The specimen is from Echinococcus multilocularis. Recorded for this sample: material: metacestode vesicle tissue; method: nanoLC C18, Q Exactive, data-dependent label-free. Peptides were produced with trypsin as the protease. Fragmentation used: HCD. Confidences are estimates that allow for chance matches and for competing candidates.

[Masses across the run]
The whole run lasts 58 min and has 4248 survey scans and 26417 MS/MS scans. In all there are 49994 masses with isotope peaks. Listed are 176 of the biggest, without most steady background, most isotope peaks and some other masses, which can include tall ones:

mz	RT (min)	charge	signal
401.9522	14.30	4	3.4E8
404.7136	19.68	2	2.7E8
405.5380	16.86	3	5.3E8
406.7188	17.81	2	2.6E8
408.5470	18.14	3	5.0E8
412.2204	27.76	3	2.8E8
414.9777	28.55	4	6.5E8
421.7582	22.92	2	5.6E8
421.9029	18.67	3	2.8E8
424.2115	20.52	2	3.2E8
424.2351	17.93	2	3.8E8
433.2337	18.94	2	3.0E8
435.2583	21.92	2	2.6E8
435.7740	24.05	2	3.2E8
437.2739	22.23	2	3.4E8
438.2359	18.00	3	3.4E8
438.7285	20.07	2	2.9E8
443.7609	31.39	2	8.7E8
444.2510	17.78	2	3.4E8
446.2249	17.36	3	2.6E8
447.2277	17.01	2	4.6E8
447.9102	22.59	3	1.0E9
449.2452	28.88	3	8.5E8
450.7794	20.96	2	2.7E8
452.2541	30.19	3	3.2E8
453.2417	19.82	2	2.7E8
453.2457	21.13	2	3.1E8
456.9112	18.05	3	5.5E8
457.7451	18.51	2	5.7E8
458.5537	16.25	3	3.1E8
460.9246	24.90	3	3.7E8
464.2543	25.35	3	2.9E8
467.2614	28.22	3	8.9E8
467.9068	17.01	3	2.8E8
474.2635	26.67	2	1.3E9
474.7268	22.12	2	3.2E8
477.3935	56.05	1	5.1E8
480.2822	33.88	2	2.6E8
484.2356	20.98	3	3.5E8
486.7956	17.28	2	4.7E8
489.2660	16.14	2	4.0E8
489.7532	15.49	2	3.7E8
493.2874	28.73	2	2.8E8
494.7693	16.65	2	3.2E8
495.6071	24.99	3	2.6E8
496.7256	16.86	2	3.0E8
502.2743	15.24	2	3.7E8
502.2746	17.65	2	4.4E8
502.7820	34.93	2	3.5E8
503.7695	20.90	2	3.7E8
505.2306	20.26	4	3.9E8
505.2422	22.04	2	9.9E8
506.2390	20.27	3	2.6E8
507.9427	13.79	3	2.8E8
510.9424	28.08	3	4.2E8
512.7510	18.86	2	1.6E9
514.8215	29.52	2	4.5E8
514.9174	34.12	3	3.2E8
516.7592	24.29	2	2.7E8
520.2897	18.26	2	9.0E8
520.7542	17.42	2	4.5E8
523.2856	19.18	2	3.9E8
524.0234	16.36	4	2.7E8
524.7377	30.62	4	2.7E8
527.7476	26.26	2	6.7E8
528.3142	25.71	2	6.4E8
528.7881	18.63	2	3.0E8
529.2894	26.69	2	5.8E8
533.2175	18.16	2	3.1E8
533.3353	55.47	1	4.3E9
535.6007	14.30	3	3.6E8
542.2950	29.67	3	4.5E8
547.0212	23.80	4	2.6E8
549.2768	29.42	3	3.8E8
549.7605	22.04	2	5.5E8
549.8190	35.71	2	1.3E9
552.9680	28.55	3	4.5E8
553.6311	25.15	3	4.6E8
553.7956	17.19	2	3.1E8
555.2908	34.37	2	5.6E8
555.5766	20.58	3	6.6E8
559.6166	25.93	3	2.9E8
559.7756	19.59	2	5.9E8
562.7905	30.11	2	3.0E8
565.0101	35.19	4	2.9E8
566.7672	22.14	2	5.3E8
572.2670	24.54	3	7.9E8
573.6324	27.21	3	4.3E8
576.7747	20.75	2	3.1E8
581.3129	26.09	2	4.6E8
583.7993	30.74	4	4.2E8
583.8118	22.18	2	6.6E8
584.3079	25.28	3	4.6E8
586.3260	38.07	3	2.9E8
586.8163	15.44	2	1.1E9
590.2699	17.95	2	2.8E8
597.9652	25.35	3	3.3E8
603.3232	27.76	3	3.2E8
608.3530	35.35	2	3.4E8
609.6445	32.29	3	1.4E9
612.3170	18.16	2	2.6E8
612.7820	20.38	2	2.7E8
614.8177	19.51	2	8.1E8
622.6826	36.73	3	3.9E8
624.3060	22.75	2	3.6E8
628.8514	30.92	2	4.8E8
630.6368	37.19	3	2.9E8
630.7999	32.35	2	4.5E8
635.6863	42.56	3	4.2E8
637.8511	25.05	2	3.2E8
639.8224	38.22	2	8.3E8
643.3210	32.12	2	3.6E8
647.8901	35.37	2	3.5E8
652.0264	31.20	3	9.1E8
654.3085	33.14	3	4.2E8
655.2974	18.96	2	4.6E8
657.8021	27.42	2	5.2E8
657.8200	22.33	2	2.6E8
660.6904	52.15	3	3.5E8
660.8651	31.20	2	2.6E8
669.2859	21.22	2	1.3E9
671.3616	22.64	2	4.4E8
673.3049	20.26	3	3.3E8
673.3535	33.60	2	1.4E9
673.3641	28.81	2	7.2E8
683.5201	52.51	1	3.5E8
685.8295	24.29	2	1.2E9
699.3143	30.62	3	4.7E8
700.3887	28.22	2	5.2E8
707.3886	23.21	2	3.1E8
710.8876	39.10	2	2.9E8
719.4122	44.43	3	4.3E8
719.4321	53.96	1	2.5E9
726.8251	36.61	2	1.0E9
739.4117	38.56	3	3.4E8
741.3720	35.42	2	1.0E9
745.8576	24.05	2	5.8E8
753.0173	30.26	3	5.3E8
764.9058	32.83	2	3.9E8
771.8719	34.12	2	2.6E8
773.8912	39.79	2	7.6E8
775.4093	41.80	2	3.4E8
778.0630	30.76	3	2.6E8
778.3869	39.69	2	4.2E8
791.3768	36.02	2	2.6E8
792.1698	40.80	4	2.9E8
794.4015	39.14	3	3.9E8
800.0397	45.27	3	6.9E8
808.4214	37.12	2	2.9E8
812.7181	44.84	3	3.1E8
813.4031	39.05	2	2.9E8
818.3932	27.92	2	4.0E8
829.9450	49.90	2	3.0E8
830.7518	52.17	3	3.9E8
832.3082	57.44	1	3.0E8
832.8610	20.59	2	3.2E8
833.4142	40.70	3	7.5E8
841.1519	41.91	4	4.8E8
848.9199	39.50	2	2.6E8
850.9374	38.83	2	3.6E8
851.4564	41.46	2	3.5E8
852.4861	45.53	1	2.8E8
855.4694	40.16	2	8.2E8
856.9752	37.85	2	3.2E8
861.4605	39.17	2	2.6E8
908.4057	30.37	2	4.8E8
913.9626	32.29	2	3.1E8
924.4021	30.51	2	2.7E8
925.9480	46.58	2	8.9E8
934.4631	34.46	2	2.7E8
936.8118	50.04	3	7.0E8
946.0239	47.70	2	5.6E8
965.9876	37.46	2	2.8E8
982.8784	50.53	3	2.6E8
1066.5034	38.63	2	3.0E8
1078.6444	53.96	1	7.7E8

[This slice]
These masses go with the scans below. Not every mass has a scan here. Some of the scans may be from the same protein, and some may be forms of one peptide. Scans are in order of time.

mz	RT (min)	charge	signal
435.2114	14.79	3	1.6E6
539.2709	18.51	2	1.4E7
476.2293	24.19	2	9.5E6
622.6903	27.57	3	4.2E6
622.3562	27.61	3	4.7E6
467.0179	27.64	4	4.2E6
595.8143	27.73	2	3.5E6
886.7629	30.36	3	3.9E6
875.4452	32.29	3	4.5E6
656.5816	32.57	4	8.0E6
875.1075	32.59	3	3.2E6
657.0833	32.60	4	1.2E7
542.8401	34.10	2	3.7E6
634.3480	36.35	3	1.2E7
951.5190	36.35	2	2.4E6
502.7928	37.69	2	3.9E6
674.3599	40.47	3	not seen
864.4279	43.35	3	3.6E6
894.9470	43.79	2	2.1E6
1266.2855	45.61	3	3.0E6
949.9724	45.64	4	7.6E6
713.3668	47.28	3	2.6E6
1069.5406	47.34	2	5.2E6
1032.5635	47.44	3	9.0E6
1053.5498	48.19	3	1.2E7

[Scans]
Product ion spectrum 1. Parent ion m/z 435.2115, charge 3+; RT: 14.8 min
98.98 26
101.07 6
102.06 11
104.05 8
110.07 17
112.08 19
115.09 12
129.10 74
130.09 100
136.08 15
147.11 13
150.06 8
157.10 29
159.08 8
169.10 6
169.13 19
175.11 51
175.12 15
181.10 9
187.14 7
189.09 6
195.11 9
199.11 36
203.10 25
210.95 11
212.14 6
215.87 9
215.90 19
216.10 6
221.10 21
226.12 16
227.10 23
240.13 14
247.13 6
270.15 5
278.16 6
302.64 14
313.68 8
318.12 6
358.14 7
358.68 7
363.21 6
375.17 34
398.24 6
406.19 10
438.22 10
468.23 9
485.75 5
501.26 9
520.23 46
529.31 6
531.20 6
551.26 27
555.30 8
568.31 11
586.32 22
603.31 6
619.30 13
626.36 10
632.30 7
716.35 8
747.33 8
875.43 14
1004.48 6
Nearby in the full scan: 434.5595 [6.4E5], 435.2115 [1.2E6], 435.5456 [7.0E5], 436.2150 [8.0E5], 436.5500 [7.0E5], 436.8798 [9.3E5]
Sequence: TTPEKDEKPQM (prob. 99%)
Protein: Chromatin assembly factor 1 subunit b (EmuJ_000461100, A0A068Y5B3)
Peak annotations:
a(2): 175.11
y(3): 375.17
y(9)(2+): 551.26
b(2): 203.10
y(7): 875.43
imm. E: 102.06
y(7)(2+): 438.22
int. KDEK: 501.26
y(6): 747.33
y(1): 150.06
imm. M: 104.05
y(5): 632.30
y(3)-NH3: 358.14
y(8): 1004.48
imm. Q: 101.07
b(5)-H2O(2+): 270.15

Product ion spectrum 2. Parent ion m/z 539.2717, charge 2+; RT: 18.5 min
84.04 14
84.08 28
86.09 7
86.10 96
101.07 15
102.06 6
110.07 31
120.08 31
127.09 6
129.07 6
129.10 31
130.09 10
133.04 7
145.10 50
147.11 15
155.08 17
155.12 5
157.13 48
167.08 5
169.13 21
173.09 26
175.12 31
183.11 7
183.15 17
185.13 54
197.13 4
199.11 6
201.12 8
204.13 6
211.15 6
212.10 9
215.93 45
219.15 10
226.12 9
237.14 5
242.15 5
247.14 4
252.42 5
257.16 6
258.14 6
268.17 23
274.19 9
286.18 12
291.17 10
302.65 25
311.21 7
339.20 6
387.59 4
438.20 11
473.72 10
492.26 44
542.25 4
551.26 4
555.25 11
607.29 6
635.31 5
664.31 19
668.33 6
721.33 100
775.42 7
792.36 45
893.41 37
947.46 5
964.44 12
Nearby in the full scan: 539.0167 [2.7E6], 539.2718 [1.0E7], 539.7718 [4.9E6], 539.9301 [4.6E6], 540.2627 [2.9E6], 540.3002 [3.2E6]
Sequence: LATAGGDSMVR (prob. 99%)
Protein: Chromatin assembly factor 1 subunit b (EmuJ_000461100, A0A068Y5B3)
Peak annotations:
y(7): 721.33
imm. L/I: 86.10
b(2): 185.13
int. AT-CO: 145.10
a(2): 157.13
y(8): 792.36
y(4): 492.26
y(9): 893.41
y(1): 175.12
int. AT: 173.09
b(3)-H2O: 268.17
y(6): 664.31
int. AT-H2O: 155.08
int. AG-CO: 101.07
b(3): 286.18
y(10): 964.44
y(9)-H2O(2+): 438.20
y(10)-H2O(2+): 473.72
y(2): 274.19
y(5): 607.29
y(2)-NH3: 257.16
b(4)-H2O: 339.20
int. AG: 129.07

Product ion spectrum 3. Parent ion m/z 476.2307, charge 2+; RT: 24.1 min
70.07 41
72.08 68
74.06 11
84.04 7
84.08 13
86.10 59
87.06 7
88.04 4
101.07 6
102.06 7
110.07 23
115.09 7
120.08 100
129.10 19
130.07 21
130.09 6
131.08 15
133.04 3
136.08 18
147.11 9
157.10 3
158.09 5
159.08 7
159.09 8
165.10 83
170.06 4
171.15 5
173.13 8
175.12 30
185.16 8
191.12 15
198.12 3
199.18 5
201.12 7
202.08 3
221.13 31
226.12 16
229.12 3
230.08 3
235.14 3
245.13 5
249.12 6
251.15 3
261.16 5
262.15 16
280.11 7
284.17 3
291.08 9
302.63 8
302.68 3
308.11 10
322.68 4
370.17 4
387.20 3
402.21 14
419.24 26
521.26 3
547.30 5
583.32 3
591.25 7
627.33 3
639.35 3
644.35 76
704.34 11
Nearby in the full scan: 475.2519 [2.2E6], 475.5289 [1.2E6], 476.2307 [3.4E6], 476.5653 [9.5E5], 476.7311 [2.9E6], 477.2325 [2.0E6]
Sequence: FC[Carbamidomethyl]PQPFR (prob. 99%)
Protein: Chromatin assembly factor 1 subunit b (EmuJ_000461100, A0A068Y5B3)
Peak annotations:
imm. F: 120.08
y(5): 644.35
imm. P: 70.07
y(1): 175.12
y(3): 419.24
y(3)-NH3: 402.21
b(2): 308.11
a(2): 280.11
imm. Q-NH3: 84.04
imm. Q: 101.07
y(1)-NH3: 158.09
y(4): 547.30
y(5)(2+): 322.68
y(5)-NH3: 627.33
imm. C(cam): 133.04

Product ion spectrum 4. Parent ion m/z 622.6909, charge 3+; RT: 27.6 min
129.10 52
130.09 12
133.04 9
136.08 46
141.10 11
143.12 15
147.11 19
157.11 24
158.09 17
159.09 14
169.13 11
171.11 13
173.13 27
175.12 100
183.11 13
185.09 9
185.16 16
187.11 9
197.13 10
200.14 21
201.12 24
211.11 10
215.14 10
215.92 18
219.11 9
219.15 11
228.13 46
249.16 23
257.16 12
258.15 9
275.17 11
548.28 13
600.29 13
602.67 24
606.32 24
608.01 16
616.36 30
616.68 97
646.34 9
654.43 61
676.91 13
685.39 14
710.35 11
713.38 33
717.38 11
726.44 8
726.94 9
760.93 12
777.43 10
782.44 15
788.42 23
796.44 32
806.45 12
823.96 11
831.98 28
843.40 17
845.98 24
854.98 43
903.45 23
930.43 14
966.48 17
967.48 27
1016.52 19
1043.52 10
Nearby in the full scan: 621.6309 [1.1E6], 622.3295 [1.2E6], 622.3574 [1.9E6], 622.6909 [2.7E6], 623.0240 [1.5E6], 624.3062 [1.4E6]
Sequence: RPC[Carbamidomethyl]VSLPTGSRPVIAVR picked at isotope +1 (prob. 99%)
Protein: Chromatin assembly factor 1 subunit b (EmuJ_000461100, A0A068Y5B3)
Peak annotations:
y(1): 175.12
p-NH3(3+): 616.68
y(6): 654.43
y(16)(2+): 854.98
b(6): 713.38
b(15)(2+): 796.44
p-H2O(3+): 616.36
y(1)-H2O: 157.11
b(11)(2+): 606.32
b(16)(2+): 845.98
y(1)-NH3: 158.09
a(6): 685.39
b(5): 600.29
y(13)(2+): 676.91
y(2)-NH3: 257.16
y(15)(2+): 806.45
b(14)(2+): 760.93
b(12)-NH3(2+): 646.34
y(14)(2+) iso1: 726.94
imm. C(cam): 133.04
y(14)(2+): 726.44

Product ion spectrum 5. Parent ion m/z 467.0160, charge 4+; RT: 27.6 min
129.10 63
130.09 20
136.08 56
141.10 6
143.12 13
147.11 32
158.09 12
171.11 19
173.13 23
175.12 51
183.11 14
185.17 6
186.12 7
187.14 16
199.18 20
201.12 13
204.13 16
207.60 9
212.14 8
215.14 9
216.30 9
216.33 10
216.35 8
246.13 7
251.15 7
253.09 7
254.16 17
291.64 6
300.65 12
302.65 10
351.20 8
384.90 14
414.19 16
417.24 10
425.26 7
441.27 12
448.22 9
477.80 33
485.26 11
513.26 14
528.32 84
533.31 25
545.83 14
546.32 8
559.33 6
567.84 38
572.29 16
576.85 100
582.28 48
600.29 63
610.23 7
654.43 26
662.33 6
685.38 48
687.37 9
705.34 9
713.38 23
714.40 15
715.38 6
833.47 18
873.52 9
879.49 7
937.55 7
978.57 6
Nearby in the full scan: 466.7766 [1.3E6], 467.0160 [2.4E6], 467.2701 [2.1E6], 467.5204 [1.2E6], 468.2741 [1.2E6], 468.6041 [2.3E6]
Sequence: RPC[Carbamidomethyl]VSLPTGSRPVIAVR (prob. 90%)
Protein: Chromatin assembly factor 1 subunit b (EmuJ_000461100, A0A068Y5B3)
Peak annotations:
y(11)(2+): 576.85
y(10)(2+): 528.32
b(5): 600.29
y(1): 175.12
b(5)-H2O: 582.28
a(6): 685.38
y(11)-H2O(2+): 567.84
y(9)(2+): 477.80
y(6): 654.43
int. SL-CO: 173.13
b(6): 713.38
int. AV: 171.11
b(2): 254.16
b(3): 414.19
a(5): 572.29
b(4): 513.26
y(11)(3+): 384.90
int. SL-H2O: 183.11
int. AV-CO: 143.12
int. SL: 201.12
y(1)-NH3: 158.09
b(5)(2+): 300.65
a(4): 485.26
b(3)(2+): 207.60
y(9)-NH3: 937.55
b(5)-H2O(2+): 291.64

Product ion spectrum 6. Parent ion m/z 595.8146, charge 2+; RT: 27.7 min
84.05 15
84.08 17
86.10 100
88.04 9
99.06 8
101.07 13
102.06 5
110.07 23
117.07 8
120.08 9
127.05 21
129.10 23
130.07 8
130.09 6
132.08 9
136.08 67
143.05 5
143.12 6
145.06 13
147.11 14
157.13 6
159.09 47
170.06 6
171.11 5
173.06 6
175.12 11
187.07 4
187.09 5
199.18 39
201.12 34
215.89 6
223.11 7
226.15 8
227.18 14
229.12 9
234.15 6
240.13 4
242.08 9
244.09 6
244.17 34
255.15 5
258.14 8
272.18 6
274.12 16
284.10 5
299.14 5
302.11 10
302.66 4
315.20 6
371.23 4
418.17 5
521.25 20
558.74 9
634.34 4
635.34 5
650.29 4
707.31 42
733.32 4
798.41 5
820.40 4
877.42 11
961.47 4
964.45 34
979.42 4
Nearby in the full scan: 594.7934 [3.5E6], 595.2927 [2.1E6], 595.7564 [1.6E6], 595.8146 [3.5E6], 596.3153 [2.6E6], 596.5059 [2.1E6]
Sequence: LLSGIGESMAGR (prob. 99%)
Protein: Adenylyltransferase and sulfurtransferase MOCS3 homolog (EmuJ_000253400, A0A087W2D5)
Peak annotations:
imm. L/I: 86.10
y(7): 707.31
a(2): 199.18
y(10): 964.45
y(5): 521.25
imm. E-H2O: 84.05
b(2): 227.18
y(1): 175.12
y(9): 877.42
int. LSG: 258.14
imm. E: 102.06
int. LSG-H2O: 240.13
y(8): 820.40
b(4): 371.23
y(6): 650.29

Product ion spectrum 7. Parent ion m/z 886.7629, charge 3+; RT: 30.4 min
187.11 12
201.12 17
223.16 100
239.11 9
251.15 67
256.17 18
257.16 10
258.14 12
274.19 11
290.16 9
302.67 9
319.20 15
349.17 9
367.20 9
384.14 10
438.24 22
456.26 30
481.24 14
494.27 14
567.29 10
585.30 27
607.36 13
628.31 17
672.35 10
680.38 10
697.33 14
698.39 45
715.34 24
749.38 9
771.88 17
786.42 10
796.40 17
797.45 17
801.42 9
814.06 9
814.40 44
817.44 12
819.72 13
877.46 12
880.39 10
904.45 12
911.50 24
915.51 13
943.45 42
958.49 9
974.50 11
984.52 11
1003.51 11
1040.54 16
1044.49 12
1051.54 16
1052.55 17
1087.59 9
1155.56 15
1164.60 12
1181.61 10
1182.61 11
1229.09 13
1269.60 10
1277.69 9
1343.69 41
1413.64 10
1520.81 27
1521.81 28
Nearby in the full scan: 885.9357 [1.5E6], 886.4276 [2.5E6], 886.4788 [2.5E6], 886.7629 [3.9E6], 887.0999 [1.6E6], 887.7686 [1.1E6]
Sequence: TVPPTANFSVETGSNDENVIEHTAK picked at isotope +1 (prob. 90%)
Protein: Chromatin assembly factor 1 subunit b (EmuJ_000461100, A0A068Y5B3)
Peak annotations:
y(6): 698.39
y(4): 456.26
y(5): 585.30
y(8): 911.50
y(4)-H2O: 438.24
b(2): 201.12
int. PPTANF: 628.31
y(7): 797.45
y(9): 1040.54
y(10): 1155.56
y(3): 319.20
int. IEHT: 481.24
y(23)(2+): 1229.09
y(23)(3+): 819.72
y(11): 1269.60
y(6)-H2O: 680.38
y(5)-H2O: 567.29

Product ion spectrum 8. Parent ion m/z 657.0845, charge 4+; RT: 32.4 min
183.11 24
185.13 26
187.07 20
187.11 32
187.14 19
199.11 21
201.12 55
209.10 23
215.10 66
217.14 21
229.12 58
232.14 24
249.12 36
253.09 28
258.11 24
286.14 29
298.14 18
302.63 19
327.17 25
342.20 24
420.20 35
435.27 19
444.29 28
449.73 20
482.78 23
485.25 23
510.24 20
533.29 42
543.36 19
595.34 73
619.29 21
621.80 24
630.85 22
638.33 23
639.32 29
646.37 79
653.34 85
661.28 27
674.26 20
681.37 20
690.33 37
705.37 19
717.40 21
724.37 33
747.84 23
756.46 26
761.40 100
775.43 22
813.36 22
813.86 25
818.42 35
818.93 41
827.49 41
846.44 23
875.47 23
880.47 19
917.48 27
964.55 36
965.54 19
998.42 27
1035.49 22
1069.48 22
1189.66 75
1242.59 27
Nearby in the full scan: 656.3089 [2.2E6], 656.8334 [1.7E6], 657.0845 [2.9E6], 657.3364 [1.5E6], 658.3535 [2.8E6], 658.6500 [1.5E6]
Sequence: VDAADSDVTLSSTTAPQHAAHIFLR picked at isotope +2 (prob. 99%)
Protein: Chromatin assembly factor 1 subunit b (EmuJ_000461100, A0A068Y5B3)
Peak annotations:
y(10): 1189.66
y(10)(2+): 595.34
b(2): 215.10
y(7): 827.49
y(15)(2+): 818.93
y(8): 964.55
a(2): 187.11
b(3): 286.14
y(17)-NH3(2+): 917.48
int. DAA: 258.11
y(16)(2+): 875.47
y(8)(2+): 482.78
y(11)(2+): 630.85
b(7): 674.26
y(12)(2+): 681.37
y(3): 435.27

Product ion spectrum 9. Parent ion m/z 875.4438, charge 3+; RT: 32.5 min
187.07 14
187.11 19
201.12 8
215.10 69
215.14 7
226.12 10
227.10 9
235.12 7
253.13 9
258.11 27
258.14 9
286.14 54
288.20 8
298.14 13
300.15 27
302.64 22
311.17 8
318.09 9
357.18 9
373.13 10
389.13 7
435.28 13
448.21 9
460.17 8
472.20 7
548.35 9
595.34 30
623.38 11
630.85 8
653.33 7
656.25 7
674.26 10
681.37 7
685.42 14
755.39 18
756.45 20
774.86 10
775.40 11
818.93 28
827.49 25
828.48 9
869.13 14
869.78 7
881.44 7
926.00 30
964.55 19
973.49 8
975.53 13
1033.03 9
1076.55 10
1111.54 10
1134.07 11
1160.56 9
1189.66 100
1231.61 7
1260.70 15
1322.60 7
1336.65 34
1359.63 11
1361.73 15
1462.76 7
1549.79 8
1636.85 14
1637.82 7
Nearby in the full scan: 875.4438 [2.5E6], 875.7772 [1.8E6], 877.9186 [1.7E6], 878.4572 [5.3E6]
Sequence: VDAADSDVTLSSTTAPQHAAHIFLR picked at isotope +1 (prob. 99%)
Protein: Chromatin assembly factor 1 subunit b (EmuJ_000461100, A0A068Y5B3)
Peak annotations:
y(10): 1189.66
b(2): 215.10
b(3): 286.14
y(17)(2+): 926.00
y(10)(2+): 595.34
y(15)(2+): 818.93
int. DAA: 258.11
y(7): 827.49
y(6): 756.45
y(8): 964.55
a(2): 187.11
y(12): 1361.73
y(11): 1260.70
y(5): 685.42
int. DA: 187.07
y(15): 1636.85
y(18)(2+): 975.53
y(3): 435.28
y(21)(2+): 1134.07
int. PQ: 226.12
b(7): 674.26
y(20)(2+): 1076.55
int. DAAD: 373.13
b(4): 357.18
y(4): 548.35
a(3): 258.14
int. DSD: 318.09
y(11)(2+): 630.85
int. VT: 201.12
y(2): 288.20
int. TL: 215.14
int. ADSD: 389.13
y(12)(2+): 681.37
b(5): 472.20
b(7)-H2O: 656.25

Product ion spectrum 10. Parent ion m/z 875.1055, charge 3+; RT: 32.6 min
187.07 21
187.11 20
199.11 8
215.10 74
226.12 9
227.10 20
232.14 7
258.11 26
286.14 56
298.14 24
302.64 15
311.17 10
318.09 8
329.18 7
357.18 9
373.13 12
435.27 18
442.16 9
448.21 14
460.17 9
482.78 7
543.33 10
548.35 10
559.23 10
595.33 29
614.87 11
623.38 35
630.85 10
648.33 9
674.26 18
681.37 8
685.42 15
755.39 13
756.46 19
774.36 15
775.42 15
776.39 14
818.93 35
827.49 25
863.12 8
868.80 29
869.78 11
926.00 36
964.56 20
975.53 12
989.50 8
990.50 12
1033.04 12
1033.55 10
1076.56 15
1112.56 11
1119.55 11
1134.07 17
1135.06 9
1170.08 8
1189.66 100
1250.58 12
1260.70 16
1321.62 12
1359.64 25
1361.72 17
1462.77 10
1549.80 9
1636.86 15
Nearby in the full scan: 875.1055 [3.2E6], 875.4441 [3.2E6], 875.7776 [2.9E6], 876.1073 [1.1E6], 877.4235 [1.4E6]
Sequence: VDAADSDVTLSSTTAPQHAAHIFLR (prob. 99%)
Protein: Chromatin assembly factor 1 subunit b (EmuJ_000461100, A0A068Y5B3)
Peak annotations:
y(10): 1189.66
b(2): 215.10
b(3): 286.14
y(17)(2+): 926.00
y(15)(2+): 818.93
y(10)(2+): 595.33
int. DAA: 258.11
y(7): 827.49
int. DA: 187.07
a(2): 187.11
y(8): 964.56
y(6): 756.46
y(3): 435.27
b(7): 674.26
y(21)(2+): 1134.07
y(11): 1260.70
y(14)(2+): 775.42
y(20)(2+): 1076.56
y(5): 685.42
y(15): 1636.86
int. DAAD: 373.13
y(19)(2+): 1033.04
y(18)(2+): 975.53
b(6): 559.23
y(4): 548.35
y(11)(2+): 630.85
y(13): 1462.77
y(14): 1549.80
b(4): 357.18
int. PQ: 226.12
y(12)(2+): 681.37
int. DSD: 318.09
y(8)(2+): 482.78
a(4): 329.18

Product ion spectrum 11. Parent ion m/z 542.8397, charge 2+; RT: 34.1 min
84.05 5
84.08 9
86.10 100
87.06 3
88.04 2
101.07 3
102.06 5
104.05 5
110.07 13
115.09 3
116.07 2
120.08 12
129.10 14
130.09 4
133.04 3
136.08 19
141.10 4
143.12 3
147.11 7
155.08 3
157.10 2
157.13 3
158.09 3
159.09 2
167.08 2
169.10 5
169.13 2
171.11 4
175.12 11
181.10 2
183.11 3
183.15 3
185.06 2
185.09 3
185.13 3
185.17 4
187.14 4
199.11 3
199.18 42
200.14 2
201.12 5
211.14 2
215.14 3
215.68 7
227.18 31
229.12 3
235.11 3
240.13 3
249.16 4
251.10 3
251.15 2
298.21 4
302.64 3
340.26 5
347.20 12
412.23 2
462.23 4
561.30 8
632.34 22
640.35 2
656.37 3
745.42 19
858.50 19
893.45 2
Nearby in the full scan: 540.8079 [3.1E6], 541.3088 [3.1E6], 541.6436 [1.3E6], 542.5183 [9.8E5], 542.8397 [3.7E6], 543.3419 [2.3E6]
Sequence: LIILAVDATR (prob. 99%)
Protein: Thioredoxin fold (A0A068YAD8)
Peak annotations:
imm. L/I: 86.10
a(2): 199.18
b(2): 227.18
y(6): 632.34
y(7): 745.42
y(8): 858.50
y(3): 347.20
y(1): 175.12
y(5): 561.30
b(3): 340.26
int. ILA: 298.21
y(4): 462.23
int. AV: 171.11
int. LA-CO: 157.13
int. LA: 185.13
int. AV-CO: 143.12
y(1)-NH3: 158.09
imm. D: 88.04

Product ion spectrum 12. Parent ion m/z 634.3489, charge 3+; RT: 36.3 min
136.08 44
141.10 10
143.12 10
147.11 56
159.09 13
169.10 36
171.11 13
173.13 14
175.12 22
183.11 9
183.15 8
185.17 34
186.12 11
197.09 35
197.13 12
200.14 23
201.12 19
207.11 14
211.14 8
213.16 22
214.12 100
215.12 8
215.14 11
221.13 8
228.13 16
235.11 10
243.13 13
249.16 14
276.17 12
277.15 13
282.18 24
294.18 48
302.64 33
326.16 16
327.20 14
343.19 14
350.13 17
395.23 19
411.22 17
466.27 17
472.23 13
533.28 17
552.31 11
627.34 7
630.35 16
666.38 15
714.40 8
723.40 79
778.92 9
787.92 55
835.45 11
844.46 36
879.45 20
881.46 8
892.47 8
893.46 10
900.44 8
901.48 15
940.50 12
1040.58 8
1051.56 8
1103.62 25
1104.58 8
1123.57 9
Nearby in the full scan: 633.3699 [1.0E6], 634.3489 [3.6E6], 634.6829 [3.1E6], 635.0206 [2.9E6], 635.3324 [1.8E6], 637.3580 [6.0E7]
Sequence: VNLEWRPPGSVTVATFK (prob. 99%)
Protein: Chromatin assembly factor 1 subunit b (EmuJ_000461100, A0A068Y5B3)
Peak annotations:
b(2): 214.12
y(13)(2+): 723.40
y(1): 147.11
y(14)(2+): 787.92
y(2): 294.18
y(15)(2+): 844.46
b(2)-NH3: 197.09
y(11): 1103.62
int. NL-CO: 200.14
int. VT: 201.12
y(3): 395.23
y(4): 466.27
int. NL: 228.13
y(12)(2+): 630.35
y(16)(2+): 901.48
y(6): 666.38
int. WR: 343.19
b(3): 327.20
int. VT-CO: 173.13
imm. W: 159.09
y(2)-NH3: 277.15
int. LE: 243.13
int. VA: 171.11
y(2)-H2O: 276.17
int. LE-CO: 215.14
a(2): 186.12
y(8)-NH3: 835.45
y(11)(2+): 552.31
int. VA-CO: 143.12
int. VT-H2O: 183.11
y(14)-H2O(2+): 778.92
y(9)-NH3: 892.47

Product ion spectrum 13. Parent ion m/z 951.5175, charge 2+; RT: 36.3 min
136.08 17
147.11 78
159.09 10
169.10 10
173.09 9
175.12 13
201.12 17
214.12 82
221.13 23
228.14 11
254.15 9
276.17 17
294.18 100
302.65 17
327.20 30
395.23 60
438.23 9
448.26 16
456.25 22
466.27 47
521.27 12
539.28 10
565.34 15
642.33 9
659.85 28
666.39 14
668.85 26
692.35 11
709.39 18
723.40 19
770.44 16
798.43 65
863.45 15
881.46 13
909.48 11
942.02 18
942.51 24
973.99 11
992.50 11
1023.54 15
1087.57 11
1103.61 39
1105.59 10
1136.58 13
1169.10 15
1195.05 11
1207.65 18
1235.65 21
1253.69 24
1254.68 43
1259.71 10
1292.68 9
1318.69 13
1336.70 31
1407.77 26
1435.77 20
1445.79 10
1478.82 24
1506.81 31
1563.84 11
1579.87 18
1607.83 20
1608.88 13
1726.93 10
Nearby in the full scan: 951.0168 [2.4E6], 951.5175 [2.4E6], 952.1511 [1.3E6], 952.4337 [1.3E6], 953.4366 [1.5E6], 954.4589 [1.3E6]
Sequence: VNLEWRPPGSVTVATFK picked at isotope +1 (prob. 99%)
Protein: Chromatin assembly factor 1 subunit b (EmuJ_000461100, A0A068Y5B3)
Peak annotations:
y(2): 294.18
b(2): 214.12
y(1): 147.11
b(6): 798.43
y(3): 395.23
y(4): 466.27
y(11): 1103.61
b(14): 1506.81
b(12): 1336.70
b(3): 327.20
b(12)-H2O(2+): 659.85
a(13): 1407.77
b(12)(2+): 668.85
a(14): 1478.82
p-NH3(2+): 942.51
b(4): 456.25
b(11): 1235.65
b(13): 1435.77
y(13)(2+): 723.40
a(11): 1207.65
p-H2O(2+): 942.02
b(13)-H2O(2+): 709.39
int. VT: 201.12
y(2)-H2O: 276.17
y(4)-H2O: 448.26
y(5): 565.34
y(6): 666.39
b(12)-H2O: 1318.69
b(10): 1136.58
int. NL: 228.14
int. PPGSVT: 539.28
imm. W: 159.09
y(12): 1259.71
y(13): 1445.79
b(4)-H2O: 438.23
b(5): 642.33
int. AT: 173.09

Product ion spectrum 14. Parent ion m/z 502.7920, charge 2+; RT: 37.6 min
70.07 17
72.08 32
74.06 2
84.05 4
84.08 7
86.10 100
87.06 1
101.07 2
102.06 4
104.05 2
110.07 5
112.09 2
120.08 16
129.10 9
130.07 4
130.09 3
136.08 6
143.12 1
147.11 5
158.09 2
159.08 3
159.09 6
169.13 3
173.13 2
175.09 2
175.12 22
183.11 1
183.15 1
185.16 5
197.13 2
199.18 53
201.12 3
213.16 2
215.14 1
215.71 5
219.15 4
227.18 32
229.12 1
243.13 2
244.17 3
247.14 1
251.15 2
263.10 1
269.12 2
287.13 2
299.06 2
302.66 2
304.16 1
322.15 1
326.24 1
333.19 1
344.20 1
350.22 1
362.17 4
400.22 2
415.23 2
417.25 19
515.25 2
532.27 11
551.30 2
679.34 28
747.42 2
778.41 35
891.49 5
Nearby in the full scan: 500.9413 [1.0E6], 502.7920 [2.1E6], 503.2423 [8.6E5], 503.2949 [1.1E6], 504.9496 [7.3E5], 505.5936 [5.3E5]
Sequence: LLVFDLER (prob. 99%)
Protein: Adenylyltransferase and sulfurtransferase MOCS3 homolog (EmuJ_000253400, A0A087W2D5)
Peak annotations:
imm. L/I: 86.10
a(2): 199.18
y(6): 778.41
b(2): 227.18
imm. V: 72.08
y(5): 679.34
y(1): 175.12
y(3): 417.25
imm. F: 120.08
y(4): 532.27
int. LV-CO: 185.16
y(7): 891.49
int. VF-CO: 219.15
imm. E: 102.06
imm. E-H2O: 84.05
int. VFD: 362.17
int. DL-CO: 201.12
int. LV: 213.16
y(1)-NH3: 158.09
int. LE: 243.13
y(2)-NH3: 287.13
y(4)-NH3: 515.25
y(3)-NH3: 400.22
imm. R-NH3: 112.09
int. LE-CO: 215.14
int. VF: 247.14
int. DL: 229.12
y(2): 304.16
int. FD: 263.10
b(3): 326.24

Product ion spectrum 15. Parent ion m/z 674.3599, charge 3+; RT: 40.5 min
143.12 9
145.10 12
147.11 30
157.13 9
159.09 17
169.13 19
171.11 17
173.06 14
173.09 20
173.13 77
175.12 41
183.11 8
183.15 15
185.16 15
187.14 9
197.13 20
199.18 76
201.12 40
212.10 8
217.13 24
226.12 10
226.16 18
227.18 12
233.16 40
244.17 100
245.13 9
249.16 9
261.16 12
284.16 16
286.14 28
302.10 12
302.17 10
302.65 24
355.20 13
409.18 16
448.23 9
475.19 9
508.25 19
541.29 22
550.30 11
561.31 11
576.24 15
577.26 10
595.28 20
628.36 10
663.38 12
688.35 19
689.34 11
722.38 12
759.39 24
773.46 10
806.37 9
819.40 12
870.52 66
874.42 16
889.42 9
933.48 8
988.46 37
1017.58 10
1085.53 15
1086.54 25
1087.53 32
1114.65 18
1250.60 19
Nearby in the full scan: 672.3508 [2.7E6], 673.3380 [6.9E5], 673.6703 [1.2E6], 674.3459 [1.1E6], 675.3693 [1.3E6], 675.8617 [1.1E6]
Sequence: AAHEVSPNTPFPVILLC[Carbamidomethyl]R (prob. 99%)
Protein: Adenylyltransferase and sulfurtransferase MOCS3 homolog (EmuJ_000253400, A0A087W2D5)
Peak annotations:
y(7): 870.52
y(1): 175.12
b(6): 595.28
b(5): 508.25
y(9): 1114.65
b(4): 409.18
b(14)-NH3(2+): 722.38
y(4): 561.31
y(8): 1017.58
b(6)-H2O: 577.26
y(6): 773.46
b(8): 806.37
y(3): 448.23
b(9)-H2O: 889.42

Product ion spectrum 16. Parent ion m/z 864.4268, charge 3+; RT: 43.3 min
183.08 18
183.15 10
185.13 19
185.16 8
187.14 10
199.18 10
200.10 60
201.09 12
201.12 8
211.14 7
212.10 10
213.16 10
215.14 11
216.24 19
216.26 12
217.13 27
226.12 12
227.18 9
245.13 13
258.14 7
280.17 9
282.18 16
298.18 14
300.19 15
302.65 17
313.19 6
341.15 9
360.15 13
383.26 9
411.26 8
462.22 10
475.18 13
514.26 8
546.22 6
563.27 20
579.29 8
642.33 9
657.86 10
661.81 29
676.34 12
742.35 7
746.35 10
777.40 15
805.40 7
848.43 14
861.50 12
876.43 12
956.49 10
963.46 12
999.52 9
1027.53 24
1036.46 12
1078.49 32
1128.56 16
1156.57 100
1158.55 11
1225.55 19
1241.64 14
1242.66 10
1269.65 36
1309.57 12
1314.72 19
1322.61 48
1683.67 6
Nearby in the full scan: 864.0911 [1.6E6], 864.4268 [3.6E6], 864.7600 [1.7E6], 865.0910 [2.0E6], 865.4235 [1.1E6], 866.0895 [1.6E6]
Sequence: DMTLREPLAELPFDDATLTDAEK (prob. 99%)
Protein: Chromatin assembly factor 1 subunit b (EmuJ_000461100, A0A068Y5B3)
Peak annotations:
b(10): 1156.57
y(12): 1322.61
b(11): 1269.65
y(10): 1078.49
y(12)(2+): 661.81
int. PF-CO: 217.13
b(9): 1027.53
y(5): 563.27
int. LA: 185.13
y(11): 1225.55
int. AE-H2O: 183.08
int. PLA: 282.18
a(10): 1128.56
y(7): 777.40
y(8): 848.43
int. PFD: 360.15
int. PF: 245.13
int. PFDD: 475.18
y(9): 963.46
int. AE: 201.09
y(6): 676.34
int. TL: 215.14
b(21)(2+): 1158.55
b(6): 746.35
int. TL-CO: 187.14
y(4): 462.22
int. PL-CO: 183.15
b(8): 956.49
b(9)(2+): 514.26
int. PL: 211.14
y(2)-H2O: 258.14

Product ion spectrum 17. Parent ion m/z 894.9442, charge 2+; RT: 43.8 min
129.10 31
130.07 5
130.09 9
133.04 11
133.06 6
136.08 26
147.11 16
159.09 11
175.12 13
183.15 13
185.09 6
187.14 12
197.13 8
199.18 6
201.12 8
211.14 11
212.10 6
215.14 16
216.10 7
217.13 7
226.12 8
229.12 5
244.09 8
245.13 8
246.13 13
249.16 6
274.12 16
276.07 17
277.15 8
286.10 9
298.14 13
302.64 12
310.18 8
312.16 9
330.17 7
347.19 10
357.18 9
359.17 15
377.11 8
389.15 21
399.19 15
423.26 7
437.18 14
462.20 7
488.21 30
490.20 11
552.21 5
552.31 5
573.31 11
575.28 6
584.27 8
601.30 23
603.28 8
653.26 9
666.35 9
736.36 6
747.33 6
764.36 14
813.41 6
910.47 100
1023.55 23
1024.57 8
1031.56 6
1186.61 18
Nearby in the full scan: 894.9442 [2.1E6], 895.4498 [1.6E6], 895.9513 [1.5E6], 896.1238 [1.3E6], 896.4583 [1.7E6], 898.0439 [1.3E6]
Sequence: LTDC[Carbamidomethyl]LYIPFNELYK (prob. 99%)
Protein: Adenylyltransferase and sulfurtransferase MOCS3 homolog (EmuJ_000253400, A0A087W2D5)
Peak annotations:
y(7): 910.47
y(1)-H2O: 129.10
int. PFNE: 488.21
imm. Y: 136.08
int. PFNEL: 601.30
y(8): 1023.55
int. DC[Carbamidomethyl]L: 389.15
y(9): 1186.61
y(1): 147.11
b(2): 215.14
int. PFN: 359.17
int. PFNELY: 764.36
int. C[Carbamidomethyl]LY: 437.18
a(2): 187.14
b(4): 490.20
imm. C(cam): 133.04
y(1)-NH3: 130.09
b(3)-H2O: 312.16
int. NEL: 357.18
y(5): 666.35
int. TDC[Carbamidomethyl]: 377.11
b(2)-H2O: 197.13
y(2): 310.18
b(5): 603.28
b(3): 330.17
y(3): 423.26
a(4): 462.20
a(5): 575.28
y(6): 813.41
y(4): 552.31
int. DC[Carbamidomethyl]LY: 552.21

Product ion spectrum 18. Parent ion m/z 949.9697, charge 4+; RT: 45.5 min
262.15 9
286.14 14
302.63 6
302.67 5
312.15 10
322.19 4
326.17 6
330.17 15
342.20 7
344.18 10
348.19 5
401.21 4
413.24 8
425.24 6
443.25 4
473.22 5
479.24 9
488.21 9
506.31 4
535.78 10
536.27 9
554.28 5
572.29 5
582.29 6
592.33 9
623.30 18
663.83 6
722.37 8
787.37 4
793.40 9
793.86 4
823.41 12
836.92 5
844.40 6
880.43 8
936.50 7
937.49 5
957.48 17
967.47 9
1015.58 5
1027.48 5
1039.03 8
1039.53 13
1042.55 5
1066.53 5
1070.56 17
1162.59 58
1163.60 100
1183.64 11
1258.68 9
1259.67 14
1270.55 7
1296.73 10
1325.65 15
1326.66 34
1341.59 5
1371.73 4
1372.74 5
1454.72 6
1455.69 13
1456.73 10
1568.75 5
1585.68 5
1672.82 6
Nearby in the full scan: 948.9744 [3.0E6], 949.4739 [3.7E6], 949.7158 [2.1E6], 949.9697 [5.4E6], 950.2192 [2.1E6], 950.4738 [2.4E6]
Sequence: RPSFSPDGLLLIC[Carbamidomethyl]PAGNLETAPFAGDMSSAVSSTSNK picked at isotope +2 (prob. 85%); else something unlisted (prob. 15%)
Protein: Chromatin assembly factor 1 subunit b (EmuJ_000461100, A0A068Y5B3)
Peak annotations:
y(6): 623.30
b(10): 1070.56
b(9): 957.48
int. DGL: 286.14
b(11): 1183.64
int. LET: 344.18
b(10)(2+): 535.78
y(6)(2+): 312.15
b(13): 1456.73
b(12): 1296.73
y(8): 793.40
b(9)(2+): 479.24
b(11)(2+): 592.33
y(5): 536.27
int. PFAGD: 488.21
y(10): 967.47
y(7): 722.37
y(9): 880.43
y(13): 1270.55
int. LET-H2O: 326.17
b(8): 844.40
y(14): 1341.59
y(3): 348.19
b(7): 787.37

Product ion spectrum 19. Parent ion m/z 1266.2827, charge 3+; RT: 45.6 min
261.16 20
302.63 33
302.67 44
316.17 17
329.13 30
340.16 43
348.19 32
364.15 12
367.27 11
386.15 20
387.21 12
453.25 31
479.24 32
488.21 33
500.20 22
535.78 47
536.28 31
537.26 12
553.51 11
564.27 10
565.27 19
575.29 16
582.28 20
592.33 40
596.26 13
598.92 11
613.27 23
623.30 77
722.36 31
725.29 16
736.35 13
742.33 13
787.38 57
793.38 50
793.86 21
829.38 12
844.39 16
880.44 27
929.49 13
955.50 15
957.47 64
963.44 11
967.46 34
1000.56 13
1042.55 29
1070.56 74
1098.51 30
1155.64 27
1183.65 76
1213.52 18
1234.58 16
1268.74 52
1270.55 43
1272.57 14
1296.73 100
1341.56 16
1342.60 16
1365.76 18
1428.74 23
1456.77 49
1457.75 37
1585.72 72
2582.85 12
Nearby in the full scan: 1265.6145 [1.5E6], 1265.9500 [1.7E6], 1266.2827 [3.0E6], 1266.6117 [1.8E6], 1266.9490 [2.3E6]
Sequence: RPSFSPDGLLLIC[Carbamidomethyl]PAGNLETAPFAGDMSSAVSSTSNK picked at isotope +2 (prob. 50%); else RPSFSPDGLLLIC[Carbamidomethyl]PAGN[Deamidated]LETAPFAGDMSSAVSSTSNK picked at isotope +1 (prob. 45%)
A deamidated peptide is hard to tell from a heavier isotope of the unmodified one.
Protein: Chromatin assembly factor 1 subunit b (EmuJ_000461100, A0A068Y5B3)
Peak annotations (top candidate):
b(12): 1296.73
y(6): 623.30
b(11): 1183.65
b(10): 1070.56
y(16): 1585.72
b(9): 957.47
b(7): 787.38
a(12): 1268.74
b(13): 1456.77
b(10)(2+): 535.78
y(13): 1270.55
int. PAGN: 340.16
b(11)(2+): 592.33
y(10): 967.46
int. PFAGD: 488.21
y(3): 348.19
b(9)(2+): 479.24
y(5): 536.28
int. PAGNL: 453.25
y(7): 722.36
int. C[Carbamidomethyl]PA: 329.13
y(11): 1098.51
y(9): 880.44
y(2): 261.16
int. C[Carbamidomethyl]PAG: 386.15
int. PAGNLE: 582.28
y(12): 1213.52
int. APF: 316.17
b(5): 575.29
b(8): 844.39
int. LIC[Carbamidomethyl]: 387.21

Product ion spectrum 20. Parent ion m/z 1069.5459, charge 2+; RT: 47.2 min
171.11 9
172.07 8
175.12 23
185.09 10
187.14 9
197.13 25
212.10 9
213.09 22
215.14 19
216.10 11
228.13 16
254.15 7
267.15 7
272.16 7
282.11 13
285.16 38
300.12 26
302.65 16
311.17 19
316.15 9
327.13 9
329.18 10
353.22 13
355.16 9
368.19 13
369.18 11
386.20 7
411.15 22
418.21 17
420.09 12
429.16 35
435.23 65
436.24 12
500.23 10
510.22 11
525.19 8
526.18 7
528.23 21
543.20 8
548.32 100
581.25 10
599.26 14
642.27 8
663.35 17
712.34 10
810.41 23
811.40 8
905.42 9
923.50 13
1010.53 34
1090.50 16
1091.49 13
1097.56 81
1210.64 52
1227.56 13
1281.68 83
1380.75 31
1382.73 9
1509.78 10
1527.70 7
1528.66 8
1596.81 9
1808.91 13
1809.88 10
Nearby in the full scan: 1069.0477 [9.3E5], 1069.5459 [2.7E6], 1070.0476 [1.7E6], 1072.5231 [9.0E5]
Sequence: ITNPDSEVALSSLFDLPYR picked at isotope +1 (prob. 99%)
Protein: Chromatin assembly factor 1 subunit b (EmuJ_000461100, A0A068Y5B3)
Peak annotations:
y(4): 548.32
y(11): 1281.68
y(9): 1097.56
y(3): 435.23
y(10): 1210.64
int. PDSE: 429.16
y(8): 1010.53
y(12): 1380.75
int. PDS: 300.12
b(2)-H2O: 197.13
y(1): 175.12
y(6): 810.41
int. PD: 213.09
int. PDSEV: 528.23
b(3)-H2O: 311.17
b(2): 215.14
y(5): 663.35
y(3)-NH3: 418.21
int. PDSEVA: 599.26
y(16): 1808.91
int. PDS-H2O: 282.11
y(7): 923.50
int. TN: 216.10
int. PD-CO: 185.09
b(3): 329.18
a(2): 187.14
int. VA: 171.11
y(14): 1596.81
int. NP: 212.10
int. SEV: 316.15
int. NPD: 327.13
int. ALS-H2O: 254.15
int. ALS: 272.16

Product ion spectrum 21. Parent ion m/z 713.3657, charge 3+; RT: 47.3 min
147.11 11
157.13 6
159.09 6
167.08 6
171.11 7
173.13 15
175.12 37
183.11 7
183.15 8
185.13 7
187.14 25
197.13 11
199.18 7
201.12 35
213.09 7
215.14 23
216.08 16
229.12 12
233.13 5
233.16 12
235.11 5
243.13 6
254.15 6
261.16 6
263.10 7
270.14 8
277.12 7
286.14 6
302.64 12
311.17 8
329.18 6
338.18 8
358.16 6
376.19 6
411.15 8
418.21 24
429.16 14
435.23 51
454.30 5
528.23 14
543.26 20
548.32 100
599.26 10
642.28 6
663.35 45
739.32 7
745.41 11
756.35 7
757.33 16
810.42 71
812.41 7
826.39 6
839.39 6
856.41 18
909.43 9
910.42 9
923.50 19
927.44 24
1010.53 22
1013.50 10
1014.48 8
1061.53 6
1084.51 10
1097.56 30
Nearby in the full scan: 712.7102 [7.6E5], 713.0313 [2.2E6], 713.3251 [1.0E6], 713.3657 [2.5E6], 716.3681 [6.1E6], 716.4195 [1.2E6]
Sequence: ITNPDSEVALSSLFDLPYR picked at isotope +1 (prob. 99%)
Protein: Chromatin assembly factor 1 subunit b (EmuJ_000461100, A0A068Y5B3)
Peak annotations:
y(4): 548.32
y(6): 810.42
y(3): 435.23
y(5): 663.35
y(1): 175.12
int. LS: 201.12
y(9): 1097.56
a(2): 187.14
y(3)-NH3: 418.21
b(9): 927.44
b(2): 215.14
y(8): 1010.53
y(7): 923.50
b(8): 856.41
b(7): 757.33
int. LS-CO: 173.13
int. PDSE: 429.16
int. PDSEV: 528.23
int. EV: 229.12
int. LF-CO: 233.16
b(2)-H2O: 197.13
int. PDSEVA: 599.26
b(9)-NH3: 910.42
b(9)-H2O: 909.43
y(2): 338.18
b(3)-H2O: 311.17
int. AL: 185.13
int. VA: 171.11
int. LS-H2O: 183.11
int. FD: 263.10
int. PD: 213.09
b(7)-H2O: 739.32
int. AL-CO: 157.13
b(3): 329.18
int. LFD: 376.19
int. LF: 261.16
int. FD-CO: 235.11

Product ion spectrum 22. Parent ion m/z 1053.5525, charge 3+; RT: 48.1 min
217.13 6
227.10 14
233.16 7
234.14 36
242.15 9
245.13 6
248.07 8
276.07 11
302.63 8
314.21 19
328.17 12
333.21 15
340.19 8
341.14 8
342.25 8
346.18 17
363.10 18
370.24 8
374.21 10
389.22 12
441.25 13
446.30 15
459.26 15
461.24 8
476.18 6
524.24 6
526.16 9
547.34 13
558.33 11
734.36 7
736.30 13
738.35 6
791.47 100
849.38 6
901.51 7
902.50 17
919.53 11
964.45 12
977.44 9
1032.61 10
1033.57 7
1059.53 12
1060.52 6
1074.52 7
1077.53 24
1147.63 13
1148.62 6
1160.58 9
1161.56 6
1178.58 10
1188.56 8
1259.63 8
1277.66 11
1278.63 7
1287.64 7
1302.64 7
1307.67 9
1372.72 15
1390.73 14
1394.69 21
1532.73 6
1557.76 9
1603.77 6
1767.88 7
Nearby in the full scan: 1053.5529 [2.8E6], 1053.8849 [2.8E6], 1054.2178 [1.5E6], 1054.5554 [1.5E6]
Sequence: VLTPEIAWHETLPIYSC[Carbamidomethyl]DLQPFTLVSK picked at isotope +1 (prob. 99%)
Protein: Chromatin assembly factor 1 subunit b (EmuJ_000461100, A0A068Y5B3)
Peak annotations:
y(7): 791.47
y(2): 234.14
y(12): 1394.69
b(3): 314.21
int. SC[Carbamidomethyl]D: 363.10
y(8)-NH3: 902.50
int. PFT: 346.18
b(12)-H2O: 1372.72
y(3): 333.21
y(4): 446.30
int. PFTL: 459.26
int. PE: 227.10
b(12): 1390.73
int. PIYSC[Carbamidomethyl]D: 736.30
y(5): 547.34
y(10): 1147.63
int. PFT-H2O: 328.17
int. C[Carbamidomethyl]D: 276.07
y(8): 919.53
int. PFTLV: 558.33
b(11): 1277.66
int. PIY: 374.21
y(9): 1032.61
y(13): 1557.76
int. YSC[Carbamidomethyl]D: 526.16
y(11): 1307.67
int. LQ: 242.15
int. SC[Carbamidomethyl]: 248.07
int. PEI: 340.19
b(11)-H2O: 1259.63
y(8)-H2O: 901.51
int. PF: 245.13
int. SC[Carbamidomethyl]DL: 476.18
int. PF-CO: 217.13

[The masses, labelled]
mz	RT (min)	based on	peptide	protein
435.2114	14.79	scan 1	TTPEKDEKPQM	Chromatin assembly factor 1 subunit b (A0A068Y5B3)
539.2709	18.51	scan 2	LATAGGDSMVR	Chromatin assembly factor 1 subunit b (A0A068Y5B3)
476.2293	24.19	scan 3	FC[Carbamidomethyl]PQPFR	Chromatin assembly factor 1 subunit b (A0A068Y5B3)
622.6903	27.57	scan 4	RPC[Carbamidomethyl]VSLPTGSRPVIAVR picked at isotope +1	Chromatin assembly factor 1 subunit b (A0A068Y5B3)
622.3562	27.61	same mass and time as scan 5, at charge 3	RPC[Carbamidomethyl]VSLPTGSRPVIAVR	Chromatin assembly factor 1 subunit b (A0A068Y5B3)
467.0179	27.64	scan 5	RPC[Carbamidomethyl]VSLPTGSRPVIAVR	Chromatin assembly factor 1 subunit b (A0A068Y5B3)
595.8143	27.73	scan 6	LLSGIGESMAGR	Adenylyltransferase and sulfurtransferase MOCS3 homolog (A0A087W2D5)
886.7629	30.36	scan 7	TVPPTANFSVETGSNDENVIEHTAK picked at isotope +1	Chromatin assembly factor 1 subunit b (A0A068Y5B3)
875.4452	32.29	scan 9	VDAADSDVTLSSTTAPQHAAHIFLR picked at isotope +1	Chromatin assembly factor 1 subunit b (A0A068Y5B3)
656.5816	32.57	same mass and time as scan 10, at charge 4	VDAADSDVTLSSTTAPQHAAHIFLR	Chromatin assembly factor 1 subunit b (A0A068Y5B3)
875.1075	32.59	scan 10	VDAADSDVTLSSTTAPQHAAHIFLR	Chromatin assembly factor 1 subunit b (A0A068Y5B3)
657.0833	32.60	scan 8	VDAADSDVTLSSTTAPQHAAHIFLR picked at isotope +2	Chromatin assembly factor 1 subunit b (A0A068Y5B3)
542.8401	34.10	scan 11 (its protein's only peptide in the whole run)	LIILAVDATR	Thioredoxin fold (A0A068YAD8) (rests on one peptide)
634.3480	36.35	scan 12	VNLEWRPPGSVTVATFK	Chromatin assembly factor 1 subunit b (A0A068Y5B3)
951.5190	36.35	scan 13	VNLEWRPPGSVTVATFK picked at isotope +1	Chromatin assembly factor 1 subunit b (A0A068Y5B3)
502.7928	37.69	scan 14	LLVFDLER	Adenylyltransferase and sulfurtransferase MOCS3 homolog (A0A087W2D5)
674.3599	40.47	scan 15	AAHEVSPNTPFPVILLC[Carbamidomethyl]R	Adenylyltransferase and sulfurtransferase MOCS3 homolog (A0A087W2D5)
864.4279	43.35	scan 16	DMTLREPLAELPFDDATLTDAEK	Chromatin assembly factor 1 subunit b (A0A068Y5B3)
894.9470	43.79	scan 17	LTDC[Carbamidomethyl]LYIPFNELYK	Adenylyltransferase and sulfurtransferase MOCS3 homolog (A0A087W2D5)
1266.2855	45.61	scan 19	RPSFSPDGLLLIC[Carbamidomethyl]PAGNLETAPFAGDMSSAVSSTSNK picked at isotope +2 (uncertain)	Chromatin assembly factor 1 subunit b (A0A068Y5B3)
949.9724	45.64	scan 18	RPSFSPDGLLLIC[Carbamidomethyl]PAGNLETAPFAGDMSSAVSSTSNK picked at isotope +2	Chromatin assembly factor 1 subunit b (A0A068Y5B3)
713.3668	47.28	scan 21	ITNPDSEVALSSLFDLPYR picked at isotope +1	Chromatin assembly factor 1 subunit b (A0A068Y5B3)
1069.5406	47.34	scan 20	ITNPDSEVALSSLFDLPYR picked at isotope +1	Chromatin assembly factor 1 subunit b (A0A068Y5B3)
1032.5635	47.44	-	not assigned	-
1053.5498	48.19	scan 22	VLTPEIAWHETLPIYSC[Carbamidomethyl]DLQPFTLVSK picked at isotope +1	Chromatin assembly factor 1 subunit b (A0A068Y5B3)

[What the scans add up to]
- Scans 1, 2, 3, 4, 5, 7, 8, 9, 10, 12, 13, 16, 18, 19, 20, 21 and 22: 11 peptides of Chromatin assembly factor 1 subunit b (EmuJ_000461100, A0A068Y5B3). These scans cover residues 3-29, 32-54, 81-91, 95-111, 345-381, 389-413, 418-441, 444-462 and 538-573 of its 667 residues.
- Scans 6, 14, 15 and 17: 4 peptides of Adenylyltransferase and sulfurtransferase MOCS3 homolog (EmuJ_000253400, A0A087W2D5). These scans cover residues 264-283, 372-385 and 398-415 of its 483 residues.